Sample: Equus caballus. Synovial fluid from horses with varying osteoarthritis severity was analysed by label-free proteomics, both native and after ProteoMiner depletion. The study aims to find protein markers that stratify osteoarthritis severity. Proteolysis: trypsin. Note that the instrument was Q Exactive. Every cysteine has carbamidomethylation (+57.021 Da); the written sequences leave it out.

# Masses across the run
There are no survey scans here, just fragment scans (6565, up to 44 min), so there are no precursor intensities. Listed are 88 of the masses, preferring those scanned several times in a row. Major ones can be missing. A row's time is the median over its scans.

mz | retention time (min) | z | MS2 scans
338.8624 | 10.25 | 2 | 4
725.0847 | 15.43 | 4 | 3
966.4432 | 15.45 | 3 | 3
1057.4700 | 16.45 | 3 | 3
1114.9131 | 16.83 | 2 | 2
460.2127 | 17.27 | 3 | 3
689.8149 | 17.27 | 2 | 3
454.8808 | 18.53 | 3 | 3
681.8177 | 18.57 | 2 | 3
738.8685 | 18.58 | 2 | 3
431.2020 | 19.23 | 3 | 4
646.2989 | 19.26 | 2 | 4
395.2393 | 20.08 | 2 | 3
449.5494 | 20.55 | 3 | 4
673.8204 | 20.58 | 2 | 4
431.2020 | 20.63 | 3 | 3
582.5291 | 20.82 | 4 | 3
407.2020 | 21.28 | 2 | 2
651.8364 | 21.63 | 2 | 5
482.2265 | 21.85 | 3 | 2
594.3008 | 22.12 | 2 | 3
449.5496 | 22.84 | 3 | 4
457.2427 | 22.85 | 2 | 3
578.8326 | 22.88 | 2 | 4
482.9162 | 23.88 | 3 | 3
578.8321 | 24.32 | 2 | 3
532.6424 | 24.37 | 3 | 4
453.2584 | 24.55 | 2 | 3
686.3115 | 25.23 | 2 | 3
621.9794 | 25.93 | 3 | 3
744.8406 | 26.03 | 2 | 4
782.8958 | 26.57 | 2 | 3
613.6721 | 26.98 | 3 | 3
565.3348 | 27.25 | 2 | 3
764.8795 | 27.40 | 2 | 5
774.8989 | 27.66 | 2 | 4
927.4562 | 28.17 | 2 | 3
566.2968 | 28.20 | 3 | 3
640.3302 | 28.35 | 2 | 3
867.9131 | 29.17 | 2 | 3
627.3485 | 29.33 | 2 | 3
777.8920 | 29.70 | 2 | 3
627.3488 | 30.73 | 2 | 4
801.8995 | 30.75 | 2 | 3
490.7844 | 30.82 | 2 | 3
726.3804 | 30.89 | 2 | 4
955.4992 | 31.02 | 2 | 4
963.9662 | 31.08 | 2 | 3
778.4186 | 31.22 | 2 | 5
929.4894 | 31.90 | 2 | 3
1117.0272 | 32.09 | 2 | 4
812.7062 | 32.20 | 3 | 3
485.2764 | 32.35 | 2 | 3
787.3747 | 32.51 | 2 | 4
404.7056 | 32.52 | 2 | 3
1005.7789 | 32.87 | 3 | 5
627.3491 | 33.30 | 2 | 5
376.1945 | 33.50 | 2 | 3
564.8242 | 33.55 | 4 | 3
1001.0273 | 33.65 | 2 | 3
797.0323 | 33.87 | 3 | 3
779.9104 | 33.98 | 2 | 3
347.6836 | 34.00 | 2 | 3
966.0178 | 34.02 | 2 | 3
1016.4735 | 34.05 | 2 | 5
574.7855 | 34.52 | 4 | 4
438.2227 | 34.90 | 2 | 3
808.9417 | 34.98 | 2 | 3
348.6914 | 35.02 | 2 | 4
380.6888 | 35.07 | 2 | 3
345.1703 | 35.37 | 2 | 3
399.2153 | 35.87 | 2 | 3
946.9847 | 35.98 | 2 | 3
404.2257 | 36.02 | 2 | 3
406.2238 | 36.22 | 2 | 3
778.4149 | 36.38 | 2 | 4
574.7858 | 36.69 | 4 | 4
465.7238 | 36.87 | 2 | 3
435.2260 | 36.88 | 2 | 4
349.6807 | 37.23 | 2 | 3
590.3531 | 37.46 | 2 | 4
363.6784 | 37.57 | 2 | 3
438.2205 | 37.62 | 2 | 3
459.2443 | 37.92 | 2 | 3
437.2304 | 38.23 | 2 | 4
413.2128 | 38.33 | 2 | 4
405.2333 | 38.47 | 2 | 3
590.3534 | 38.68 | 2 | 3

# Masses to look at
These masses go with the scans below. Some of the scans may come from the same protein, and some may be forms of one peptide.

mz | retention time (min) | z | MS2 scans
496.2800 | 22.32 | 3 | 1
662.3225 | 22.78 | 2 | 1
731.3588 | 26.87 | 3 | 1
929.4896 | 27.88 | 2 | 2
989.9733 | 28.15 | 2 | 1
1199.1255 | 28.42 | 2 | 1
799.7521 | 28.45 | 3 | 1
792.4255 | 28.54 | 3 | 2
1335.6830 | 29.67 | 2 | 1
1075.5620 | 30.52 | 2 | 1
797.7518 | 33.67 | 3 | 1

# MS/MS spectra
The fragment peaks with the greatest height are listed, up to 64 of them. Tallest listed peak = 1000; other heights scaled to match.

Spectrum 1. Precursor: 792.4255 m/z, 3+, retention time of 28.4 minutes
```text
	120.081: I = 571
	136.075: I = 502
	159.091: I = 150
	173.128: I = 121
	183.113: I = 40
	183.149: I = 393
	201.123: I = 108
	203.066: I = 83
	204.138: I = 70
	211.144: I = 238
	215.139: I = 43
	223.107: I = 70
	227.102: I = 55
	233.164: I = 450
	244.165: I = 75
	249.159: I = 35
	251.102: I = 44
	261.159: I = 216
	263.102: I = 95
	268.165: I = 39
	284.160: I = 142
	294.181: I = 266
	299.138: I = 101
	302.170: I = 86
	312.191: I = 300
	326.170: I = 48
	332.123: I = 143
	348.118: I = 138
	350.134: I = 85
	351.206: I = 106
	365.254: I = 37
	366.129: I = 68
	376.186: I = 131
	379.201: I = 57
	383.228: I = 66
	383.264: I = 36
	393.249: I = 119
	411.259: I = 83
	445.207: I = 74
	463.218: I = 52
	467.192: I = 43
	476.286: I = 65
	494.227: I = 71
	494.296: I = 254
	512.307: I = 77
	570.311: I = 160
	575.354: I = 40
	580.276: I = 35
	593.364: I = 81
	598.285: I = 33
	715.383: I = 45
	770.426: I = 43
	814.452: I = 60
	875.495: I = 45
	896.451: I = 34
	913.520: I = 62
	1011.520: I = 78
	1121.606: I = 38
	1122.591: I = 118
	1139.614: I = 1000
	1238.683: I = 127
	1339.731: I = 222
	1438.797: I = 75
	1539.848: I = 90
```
What each peak is:
mz,ion
244.165,y2
715.383,y6
814.452,y7
913.520,y8
1139.614,y10
570.311,y10^2
1238.683,y11
1339.731,y12
1438.797,y13
1539.848,y14
770.426,y14^2
875.495,y16^2
261.159,b2
376.186,b3
463.218,b4
1121.606,y10-H2O
1122.591,y10-NH3
445.207,b4-H2O
233.164,a2
173.128,TV-CO internal
183.113,TV-H2O internal
183.149,PI-CO internal
201.123,TV internal
203.066,DS internal
211.144,PI internal
215.139,IT internal
223.107,SY-CO internal
227.102,PE internal
251.102,SY internal
263.102,FD internal
284.160,TVT-H2O internal
294.181,PIT-H2O internal
302.170,TVT internal
312.191,PIT internal
326.170,VPE internal
332.123,FDS-H2O internal
348.118,DSY-H2O internal
350.134,FDS internal
366.129,DSY internal
411.259,PITV internal
512.307,PITVT internal
120.081,immonium F
136.075,immonium Y
Putative IDs:
  LFDSYPITVTVPEVVSRNNPK [99%]

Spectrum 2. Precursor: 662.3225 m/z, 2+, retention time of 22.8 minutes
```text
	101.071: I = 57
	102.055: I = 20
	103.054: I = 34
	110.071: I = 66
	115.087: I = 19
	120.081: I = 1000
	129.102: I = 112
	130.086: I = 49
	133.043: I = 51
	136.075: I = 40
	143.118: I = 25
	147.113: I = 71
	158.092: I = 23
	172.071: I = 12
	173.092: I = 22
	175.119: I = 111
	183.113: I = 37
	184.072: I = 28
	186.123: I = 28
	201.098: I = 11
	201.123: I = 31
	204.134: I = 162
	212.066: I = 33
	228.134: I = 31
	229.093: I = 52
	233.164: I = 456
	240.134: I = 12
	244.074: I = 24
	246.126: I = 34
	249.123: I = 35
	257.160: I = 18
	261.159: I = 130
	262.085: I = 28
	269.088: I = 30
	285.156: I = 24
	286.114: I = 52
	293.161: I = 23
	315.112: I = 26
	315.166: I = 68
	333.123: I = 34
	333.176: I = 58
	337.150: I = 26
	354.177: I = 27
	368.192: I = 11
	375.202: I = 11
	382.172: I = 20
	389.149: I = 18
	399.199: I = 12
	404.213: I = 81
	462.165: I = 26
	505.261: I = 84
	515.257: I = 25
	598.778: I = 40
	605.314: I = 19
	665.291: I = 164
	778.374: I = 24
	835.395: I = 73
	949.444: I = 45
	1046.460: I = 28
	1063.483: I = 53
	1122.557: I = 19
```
What each peak is:
mz,ion
147.113,y1
204.134,y2
333.176,y3
404.213,y4
505.261,y5
665.291,y6
778.374,y7
835.395,y8
949.444,y9
1063.483,y10
261.159,b2
375.202,b3
129.102,y1-H2O
130.086,y1-NH3
186.123,y2-H2O
315.166,y3-H2O
1046.460,y10-NH3
233.164,a2
172.071,NG internal
173.092,TA internal
201.098,NN-CO internal
228.134,LN internal
229.093,NN internal
244.074,CT-H2O internal
262.085,CT internal
285.156,NGI internal
286.114,NNG internal
315.112,CTA-H2O internal
333.123,CTA internal
399.199,LNNG internal
462.165,CTAE internal
102.055,immonium E
120.081,immonium F
133.043,immonium C(cam)
Putative IDs:
  FLNNGICTAEGK [99%]

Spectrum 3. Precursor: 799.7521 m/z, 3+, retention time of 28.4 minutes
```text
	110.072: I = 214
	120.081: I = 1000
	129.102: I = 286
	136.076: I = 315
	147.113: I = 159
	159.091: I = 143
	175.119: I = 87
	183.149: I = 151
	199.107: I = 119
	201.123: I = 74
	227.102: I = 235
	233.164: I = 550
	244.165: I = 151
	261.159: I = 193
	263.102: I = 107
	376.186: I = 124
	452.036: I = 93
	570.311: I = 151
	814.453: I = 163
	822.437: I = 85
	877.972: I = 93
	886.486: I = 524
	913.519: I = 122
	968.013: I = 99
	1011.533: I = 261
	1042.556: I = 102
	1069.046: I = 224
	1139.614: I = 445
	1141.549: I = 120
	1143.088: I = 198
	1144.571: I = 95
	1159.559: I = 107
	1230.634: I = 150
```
What each peak is: none made
Putative IDs: unknown

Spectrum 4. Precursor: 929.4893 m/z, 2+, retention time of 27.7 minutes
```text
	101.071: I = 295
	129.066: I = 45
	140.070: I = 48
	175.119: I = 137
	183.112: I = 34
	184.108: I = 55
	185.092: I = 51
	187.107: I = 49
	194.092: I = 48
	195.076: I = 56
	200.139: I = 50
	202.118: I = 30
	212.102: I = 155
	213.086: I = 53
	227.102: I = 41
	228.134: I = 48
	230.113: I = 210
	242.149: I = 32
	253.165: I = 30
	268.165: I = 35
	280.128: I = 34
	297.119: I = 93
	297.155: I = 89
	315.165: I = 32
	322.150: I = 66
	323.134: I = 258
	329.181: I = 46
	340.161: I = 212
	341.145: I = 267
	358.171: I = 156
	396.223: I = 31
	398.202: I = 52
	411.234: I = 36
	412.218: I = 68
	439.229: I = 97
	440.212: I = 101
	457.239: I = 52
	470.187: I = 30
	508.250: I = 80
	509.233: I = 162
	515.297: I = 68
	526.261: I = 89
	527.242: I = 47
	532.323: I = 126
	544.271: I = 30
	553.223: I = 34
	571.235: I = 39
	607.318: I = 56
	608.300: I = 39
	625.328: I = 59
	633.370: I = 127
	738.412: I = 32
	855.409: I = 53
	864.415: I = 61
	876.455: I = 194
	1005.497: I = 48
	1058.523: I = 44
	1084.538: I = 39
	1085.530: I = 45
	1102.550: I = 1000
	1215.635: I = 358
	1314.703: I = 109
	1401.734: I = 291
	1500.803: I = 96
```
What each peak is:
mz,ion
175.119,y1
532.323,y4
633.370,y5
876.455,y8
1005.497,y9
1102.550,y10
1215.635,y11
1314.703,y12
1401.734,y13
1500.803,y14
230.113,b2
358.171,b3
457.239,b4
544.271,b5
515.297,y4-NH3
1084.538,y10-H2O
1085.530,y10-NH3
212.102,b2-H2O
213.086,b2-NH3
340.161,b3-H2O
341.145,b3-NH3
439.229,b4-H2O
440.212,b4-NH3
526.261,b5-H2O
527.242,b5-NH3
625.328,b6-H2O
738.412,b7-H2O
101.071,a1
202.118,a2
187.107,VS internal
200.139,QV-CO internal
227.102,PE internal
228.134,QV internal
297.155,QVS-H2O internal
315.165,QVS internal
329.181,TQV internal
470.187,PEGGE internal
571.235,PEGGET internal
Putative IDs:
  QTQVSVLPEGGETPLFR [99%]

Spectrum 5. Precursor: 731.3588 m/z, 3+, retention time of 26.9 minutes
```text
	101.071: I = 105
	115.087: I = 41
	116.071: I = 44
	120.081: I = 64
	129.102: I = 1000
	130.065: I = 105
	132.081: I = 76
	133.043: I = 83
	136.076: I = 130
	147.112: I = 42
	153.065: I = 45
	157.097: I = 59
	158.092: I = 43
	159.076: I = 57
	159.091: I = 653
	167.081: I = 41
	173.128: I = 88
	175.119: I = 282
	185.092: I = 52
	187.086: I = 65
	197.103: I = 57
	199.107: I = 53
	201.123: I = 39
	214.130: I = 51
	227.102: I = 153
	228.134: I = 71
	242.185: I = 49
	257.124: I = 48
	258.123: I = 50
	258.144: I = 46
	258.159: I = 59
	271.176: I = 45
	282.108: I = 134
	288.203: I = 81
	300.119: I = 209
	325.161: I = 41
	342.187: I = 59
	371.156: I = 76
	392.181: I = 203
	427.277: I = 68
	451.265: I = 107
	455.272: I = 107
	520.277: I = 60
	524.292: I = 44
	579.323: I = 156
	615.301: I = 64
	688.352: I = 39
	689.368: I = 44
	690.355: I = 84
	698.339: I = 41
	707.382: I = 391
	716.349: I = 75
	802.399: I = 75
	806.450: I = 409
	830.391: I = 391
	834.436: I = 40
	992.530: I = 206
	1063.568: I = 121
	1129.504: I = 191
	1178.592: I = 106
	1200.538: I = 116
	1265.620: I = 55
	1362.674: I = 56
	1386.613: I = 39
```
What each peak is:
mz,ion
175.119,y1
288.203,y2
451.265,y3
579.323,y4
707.382,y5
806.450,y6
992.530,y7
1063.568,y8
1178.592,y9
1265.620,y10
1362.674,y11
214.130,b2
342.187,b3
455.272,b4
615.301,b5
716.349,b6
830.391,b7
1129.504,b10
1200.538,b11
1386.613,b12
158.092,y1-NH3
271.176,y2-NH3
690.355,y5-NH3
197.103,b2-NH3
325.161,b3-NH3
698.339,b6-H2O
427.277,a4
688.352,a6
802.399,a7
157.097,PS-CO internal
167.081,PS-H2O internal
185.092,PS internal
228.134,VQ internal
257.124,QQ internal
258.123,AW internal
282.108,PSD-H2O internal
300.119,PSD internal
371.156,PSDA internal
101.071,immonium Q
133.043,immonium C(cam)
136.076,immonium Y
159.091,immonium W
Putative IDs:
  GRQICTNPSDAWVQQYIR [99%]

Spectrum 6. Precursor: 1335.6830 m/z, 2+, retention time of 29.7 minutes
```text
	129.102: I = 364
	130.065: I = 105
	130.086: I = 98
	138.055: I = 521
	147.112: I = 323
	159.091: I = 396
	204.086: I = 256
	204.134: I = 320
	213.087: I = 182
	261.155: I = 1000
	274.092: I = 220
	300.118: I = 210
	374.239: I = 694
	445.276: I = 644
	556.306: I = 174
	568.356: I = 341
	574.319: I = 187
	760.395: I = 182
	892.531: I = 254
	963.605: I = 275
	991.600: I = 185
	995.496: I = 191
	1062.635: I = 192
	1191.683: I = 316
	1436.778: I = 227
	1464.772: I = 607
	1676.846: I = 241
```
What each peak is:
mz,ion
147.112,y1
204.134,y2
261.155,y3
374.239,y4
445.276,y5
574.319,y6
760.395,y7
568.356,b5
892.531,b8
991.600,b9
1062.635,b10
1191.683,b11
1464.772,b14
1676.846,b16
129.102,y1-H2O
130.086,y1-NH3
556.306,y6-H2O
963.605,a9
1436.778,a14
213.087,PD internal
300.118,PDS internal
159.091,immonium W
Putative IDs:
  VLRAQPVQVAEGSEPDSFWEALGGK [99%]

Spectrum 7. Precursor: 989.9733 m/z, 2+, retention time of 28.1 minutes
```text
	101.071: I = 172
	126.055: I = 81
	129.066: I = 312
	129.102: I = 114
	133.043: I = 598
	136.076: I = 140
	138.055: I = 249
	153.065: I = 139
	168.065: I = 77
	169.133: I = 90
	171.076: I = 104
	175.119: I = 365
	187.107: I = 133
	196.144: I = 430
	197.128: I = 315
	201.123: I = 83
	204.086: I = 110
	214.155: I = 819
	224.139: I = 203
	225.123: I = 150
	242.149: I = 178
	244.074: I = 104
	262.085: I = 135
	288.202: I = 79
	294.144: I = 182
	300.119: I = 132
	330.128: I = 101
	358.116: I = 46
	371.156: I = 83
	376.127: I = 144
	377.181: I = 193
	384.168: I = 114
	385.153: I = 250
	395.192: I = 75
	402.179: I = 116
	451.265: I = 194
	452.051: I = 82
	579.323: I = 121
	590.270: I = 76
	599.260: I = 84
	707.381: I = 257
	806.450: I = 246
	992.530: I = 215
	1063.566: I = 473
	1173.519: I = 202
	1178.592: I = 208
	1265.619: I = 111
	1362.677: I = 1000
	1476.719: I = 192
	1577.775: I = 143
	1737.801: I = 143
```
Against scan 5, this peptide measures about 213.12 Da lighter. The peaks in common include that scan's y4, y5, y6, y7, y8, y9, y10 and y11. Moved by the same mass: that scan's b4 to 242.149 (b2 here), b5 to 402.179 (b3 here).
What each peak is:
mz,ion
175.119,y1
288.202,y2
451.265,y3
579.323,y4
707.381,y5
806.450,y6
992.530,y7
1063.566,y8
1178.592,y9
1265.619,y10
1362.677,y11
1476.719,y12
1577.775,y13
1737.801,y14
242.149,b2
402.179,b3
224.139,b2-H2O
225.123,b2-NH3
384.168,b3-H2O
385.153,b3-NH3
599.260,b5-H2O
101.071,a1
214.155,a2
244.074,CT-H2O internal
262.085,CT internal
300.119,PSD internal
358.116,CTN-H2O internal
371.156,PSDA internal
376.127,CTN internal
133.043,immonium C(cam)
136.076,immonium Y
Putative IDs:
  QICTNPSDAWVQQYIR [99%]

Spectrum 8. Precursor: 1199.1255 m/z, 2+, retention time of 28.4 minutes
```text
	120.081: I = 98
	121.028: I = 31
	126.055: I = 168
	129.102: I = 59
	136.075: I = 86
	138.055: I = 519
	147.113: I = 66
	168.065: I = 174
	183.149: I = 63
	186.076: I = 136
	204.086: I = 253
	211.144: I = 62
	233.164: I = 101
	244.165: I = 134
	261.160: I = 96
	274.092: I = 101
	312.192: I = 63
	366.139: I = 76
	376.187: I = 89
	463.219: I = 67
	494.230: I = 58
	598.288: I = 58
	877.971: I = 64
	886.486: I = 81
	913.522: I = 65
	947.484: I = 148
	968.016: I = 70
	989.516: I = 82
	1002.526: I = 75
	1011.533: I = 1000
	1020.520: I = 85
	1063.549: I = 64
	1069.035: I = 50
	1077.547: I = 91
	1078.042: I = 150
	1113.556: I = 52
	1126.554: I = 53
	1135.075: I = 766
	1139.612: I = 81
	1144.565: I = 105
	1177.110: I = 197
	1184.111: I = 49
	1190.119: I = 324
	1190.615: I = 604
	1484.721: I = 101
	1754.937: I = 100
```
What each peak is:
mz,ion
147.113,y1
244.165,y2
913.522,y8
886.486,y16^2
968.016,y17^2
1011.533,y18^2
1069.035,y19^2
261.160,b2
376.187,b3
463.219,b4
1484.721,b13
1020.520,b18^2
1077.547,b19^2
129.102,y1-H2O
1144.565,y10-NH3
1754.937,y16-NH3
877.971,y16-NH3^2
1002.526,y18-H2O^2
233.164,a2
1190.119,parent-H2O^2
1190.615,parent-NH3^2
183.149,PI-CO internal
211.144,PI internal
312.192,PIT internal
120.081,immonium F
136.075,immonium Y
1078.042,b19^2 13C
Putative IDs:
  LFDSYPITVTVPEVVSRNNPK, carrying a sodium ion in place of a proton (+21.982 Da) at an undetermined site [40%]
  something unlisted [60%]

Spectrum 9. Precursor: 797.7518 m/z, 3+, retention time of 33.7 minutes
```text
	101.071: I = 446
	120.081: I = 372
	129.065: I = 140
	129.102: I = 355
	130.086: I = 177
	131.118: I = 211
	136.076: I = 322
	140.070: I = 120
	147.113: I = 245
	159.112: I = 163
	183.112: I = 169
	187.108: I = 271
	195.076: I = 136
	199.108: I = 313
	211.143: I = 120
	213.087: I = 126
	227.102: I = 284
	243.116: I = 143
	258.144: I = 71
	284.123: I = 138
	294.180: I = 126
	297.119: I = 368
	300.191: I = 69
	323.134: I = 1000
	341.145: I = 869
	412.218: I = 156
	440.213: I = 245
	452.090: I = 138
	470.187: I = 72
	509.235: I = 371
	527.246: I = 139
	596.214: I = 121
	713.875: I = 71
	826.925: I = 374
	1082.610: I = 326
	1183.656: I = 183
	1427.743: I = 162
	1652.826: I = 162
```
What each peak is:
mz,ion
147.113,y1
294.180,y2
1082.610,y8
1183.656,y9
713.875,y12^2
1652.826,y14
826.925,y14^2
213.087,b2
341.145,b3
440.213,b4
527.246,b5
129.102,y1-H2O
130.086,y1-NH3
195.076,b2-H2O
323.134,b3-H2O
509.235,b5-H2O
412.218,a4
159.112,VS-CO internal
187.108,VS internal
199.108,TP internal
211.143,LP internal
227.102,PE internal
284.123,PEG internal
300.191,SVL internal
470.187,PEGGE internal
101.071,immonium Q
120.081,immonium F
Putative IDs:
  (-17.03)-QTQVSVLPEGGETPLFRQFFK [99%]

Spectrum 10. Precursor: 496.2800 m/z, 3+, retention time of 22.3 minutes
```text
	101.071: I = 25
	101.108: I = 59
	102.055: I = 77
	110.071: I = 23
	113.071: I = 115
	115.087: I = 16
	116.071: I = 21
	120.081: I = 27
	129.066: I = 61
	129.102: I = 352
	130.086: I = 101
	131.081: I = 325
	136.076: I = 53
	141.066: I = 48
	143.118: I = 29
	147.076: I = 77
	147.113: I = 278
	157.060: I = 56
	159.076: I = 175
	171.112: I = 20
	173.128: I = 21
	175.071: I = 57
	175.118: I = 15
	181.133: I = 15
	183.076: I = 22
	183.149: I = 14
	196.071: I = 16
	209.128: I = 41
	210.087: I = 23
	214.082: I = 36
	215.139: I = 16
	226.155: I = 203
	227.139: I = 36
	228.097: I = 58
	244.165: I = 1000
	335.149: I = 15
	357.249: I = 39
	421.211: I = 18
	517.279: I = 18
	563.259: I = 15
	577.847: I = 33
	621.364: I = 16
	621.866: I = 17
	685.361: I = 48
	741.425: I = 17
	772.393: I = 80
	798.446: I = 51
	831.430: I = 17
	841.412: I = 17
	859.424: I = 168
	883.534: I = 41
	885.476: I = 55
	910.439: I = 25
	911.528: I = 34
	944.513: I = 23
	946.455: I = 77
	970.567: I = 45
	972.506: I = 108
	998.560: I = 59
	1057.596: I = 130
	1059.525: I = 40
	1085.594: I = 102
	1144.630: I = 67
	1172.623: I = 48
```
What each peak is:
mz,ion
147.113,y1
244.165,y2
357.249,y3
577.847,y11^2
621.364,y12^2
159.076,b2
129.102,y1-H2O
130.086,y1-NH3
226.155,y2-H2O
227.139,y2-NH3
141.066,b2-H2O
228.097,b3-H2O
131.081,a2
101.071,GA-CO internal
129.066,GA internal
143.118,AV-CO internal
147.076,SS-CO internal
157.060,SS-H2O internal
171.112,AV internal
175.071,SS internal
101.108,immonium K
102.055,immonium E
621.866,y12^2 13C
Putative IDs:
  ASSSGATRAVEIIPK [90%]

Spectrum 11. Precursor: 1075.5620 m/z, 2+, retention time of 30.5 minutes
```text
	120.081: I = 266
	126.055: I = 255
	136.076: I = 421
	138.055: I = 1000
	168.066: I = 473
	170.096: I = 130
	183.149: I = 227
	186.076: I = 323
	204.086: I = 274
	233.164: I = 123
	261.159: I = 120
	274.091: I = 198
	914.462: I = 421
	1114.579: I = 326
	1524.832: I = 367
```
Compared with scan 1, the neutral mass is about 225.15 Da lighter. Shared peaks include that scan's b2. Moved by the same mass: that scan's y10 to 914.462 (y8 here), y12 to 1114.579 (y10 here).
What each peak is:
mz,ion
914.462,y8
1114.579,y10
1524.832,y14
261.159,b2
233.164,a2
120.081,immonium F
136.076,immonium Y
Putative IDs:
  LFDSYPITVTVPEVVSRNN [60%]
  something unlisted [40%]

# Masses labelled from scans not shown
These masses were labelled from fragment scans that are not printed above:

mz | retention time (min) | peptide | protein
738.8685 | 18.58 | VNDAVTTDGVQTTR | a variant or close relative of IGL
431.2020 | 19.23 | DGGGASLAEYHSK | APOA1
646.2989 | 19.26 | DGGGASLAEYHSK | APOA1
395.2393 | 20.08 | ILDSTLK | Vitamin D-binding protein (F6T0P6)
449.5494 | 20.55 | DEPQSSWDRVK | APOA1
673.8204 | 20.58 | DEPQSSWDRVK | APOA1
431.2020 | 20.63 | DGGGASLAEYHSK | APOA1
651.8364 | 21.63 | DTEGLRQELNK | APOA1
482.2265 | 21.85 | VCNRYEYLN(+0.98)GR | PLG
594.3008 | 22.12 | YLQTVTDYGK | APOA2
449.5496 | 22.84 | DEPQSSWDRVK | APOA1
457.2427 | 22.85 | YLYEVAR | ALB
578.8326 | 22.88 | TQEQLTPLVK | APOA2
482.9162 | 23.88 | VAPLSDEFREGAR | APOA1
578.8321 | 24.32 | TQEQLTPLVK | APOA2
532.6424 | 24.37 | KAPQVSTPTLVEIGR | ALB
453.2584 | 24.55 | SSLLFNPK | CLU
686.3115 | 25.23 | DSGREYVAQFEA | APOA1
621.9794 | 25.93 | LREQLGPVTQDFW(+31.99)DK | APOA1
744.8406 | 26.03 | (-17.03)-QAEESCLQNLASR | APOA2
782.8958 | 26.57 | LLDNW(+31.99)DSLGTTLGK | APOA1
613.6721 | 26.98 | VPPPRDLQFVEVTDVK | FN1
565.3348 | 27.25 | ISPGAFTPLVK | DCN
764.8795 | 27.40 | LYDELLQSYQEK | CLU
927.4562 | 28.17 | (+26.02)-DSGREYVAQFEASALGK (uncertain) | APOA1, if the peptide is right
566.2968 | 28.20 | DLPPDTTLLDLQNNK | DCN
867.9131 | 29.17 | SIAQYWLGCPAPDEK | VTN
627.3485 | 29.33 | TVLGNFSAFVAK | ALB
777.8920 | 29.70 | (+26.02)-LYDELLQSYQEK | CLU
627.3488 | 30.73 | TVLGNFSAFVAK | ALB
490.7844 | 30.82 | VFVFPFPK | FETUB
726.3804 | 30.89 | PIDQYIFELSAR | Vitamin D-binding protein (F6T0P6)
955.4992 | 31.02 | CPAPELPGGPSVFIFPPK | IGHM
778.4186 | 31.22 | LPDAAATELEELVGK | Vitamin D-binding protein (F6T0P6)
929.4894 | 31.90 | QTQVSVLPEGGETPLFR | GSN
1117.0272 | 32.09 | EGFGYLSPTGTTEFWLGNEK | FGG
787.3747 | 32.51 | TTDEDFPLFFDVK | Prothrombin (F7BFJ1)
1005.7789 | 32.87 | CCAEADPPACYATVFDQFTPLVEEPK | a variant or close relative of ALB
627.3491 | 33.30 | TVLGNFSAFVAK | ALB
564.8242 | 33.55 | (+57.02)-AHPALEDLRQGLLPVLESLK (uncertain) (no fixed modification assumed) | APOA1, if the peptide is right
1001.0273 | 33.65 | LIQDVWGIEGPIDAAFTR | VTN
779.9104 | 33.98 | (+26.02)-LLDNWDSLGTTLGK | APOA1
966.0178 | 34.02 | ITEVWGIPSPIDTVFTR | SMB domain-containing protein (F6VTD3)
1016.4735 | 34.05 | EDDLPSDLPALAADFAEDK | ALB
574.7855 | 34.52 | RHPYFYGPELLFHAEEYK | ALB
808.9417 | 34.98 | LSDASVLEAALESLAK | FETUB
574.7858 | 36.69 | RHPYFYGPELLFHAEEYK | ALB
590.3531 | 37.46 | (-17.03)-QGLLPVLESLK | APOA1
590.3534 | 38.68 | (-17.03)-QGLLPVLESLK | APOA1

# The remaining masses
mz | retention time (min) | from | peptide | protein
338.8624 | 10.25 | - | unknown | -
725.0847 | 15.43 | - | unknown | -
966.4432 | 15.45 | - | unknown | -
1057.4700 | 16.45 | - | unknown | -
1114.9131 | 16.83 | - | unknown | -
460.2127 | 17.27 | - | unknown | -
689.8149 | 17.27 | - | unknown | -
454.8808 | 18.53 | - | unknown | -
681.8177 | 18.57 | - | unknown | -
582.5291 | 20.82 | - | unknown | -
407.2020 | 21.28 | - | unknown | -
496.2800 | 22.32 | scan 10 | ASSSGATRAVEIIPK | GSN
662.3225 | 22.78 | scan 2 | FLNNGICTAEGK | CFI
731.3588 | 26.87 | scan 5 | GRQICTNPSDAWVQQYIR | C-C motif chemokine (F6RLX6)
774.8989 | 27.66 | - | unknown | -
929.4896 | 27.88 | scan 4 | QTQVSVLPEGGETPLFR | GSN
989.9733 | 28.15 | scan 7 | QICTNPSDAWVQQYIR | C-C motif chemokine (F6RLX6)
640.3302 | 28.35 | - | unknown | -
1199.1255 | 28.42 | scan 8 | LFDSYPITVTVPEVVSRNNPK with a sodium ion in place of a proton (+21.982 Da); the site is not settled (only a guess) | CLU, if the peptide is right
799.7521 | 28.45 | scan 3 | unknown | -
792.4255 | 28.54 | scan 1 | LFDSYPITVTVPEVVSRNNPK | CLU
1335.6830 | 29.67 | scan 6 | VLRAQPVQVAEGSEPDSFWEALGGK | GSN
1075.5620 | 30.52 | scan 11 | LFDSYPITVTVPEVVSRNN (uncertain) | CLU, if the peptide is right
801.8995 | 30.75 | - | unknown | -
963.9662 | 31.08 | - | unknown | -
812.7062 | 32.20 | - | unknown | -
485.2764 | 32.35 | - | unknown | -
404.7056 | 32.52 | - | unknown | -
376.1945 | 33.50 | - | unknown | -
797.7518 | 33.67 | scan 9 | (-17.03)-QTQVSVLPEGGETPLFRQFFK | GSN
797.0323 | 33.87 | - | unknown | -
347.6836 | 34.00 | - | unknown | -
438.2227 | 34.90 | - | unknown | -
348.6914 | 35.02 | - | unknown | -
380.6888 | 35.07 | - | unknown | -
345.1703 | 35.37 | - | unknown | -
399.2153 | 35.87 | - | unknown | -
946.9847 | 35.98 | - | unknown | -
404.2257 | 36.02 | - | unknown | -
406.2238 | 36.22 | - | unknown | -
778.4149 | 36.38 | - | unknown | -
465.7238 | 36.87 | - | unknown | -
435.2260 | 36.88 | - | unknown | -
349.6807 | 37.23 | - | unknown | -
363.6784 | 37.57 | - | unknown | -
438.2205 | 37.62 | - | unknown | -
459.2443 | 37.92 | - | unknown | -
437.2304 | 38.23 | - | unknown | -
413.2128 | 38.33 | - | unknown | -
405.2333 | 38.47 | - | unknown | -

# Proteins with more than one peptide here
- Scans 4, 6, 9 and 10: 4 peptides of Gelsolin (GSN, Q28372). These scans cover residues 323-343, 519-533 and 573-597 of its 731 residues.
- Scans 5 and 7: 2 peptides of C-C motif chemokine (F6RLX6). These scans cover residues 139-156 of its 163 residues.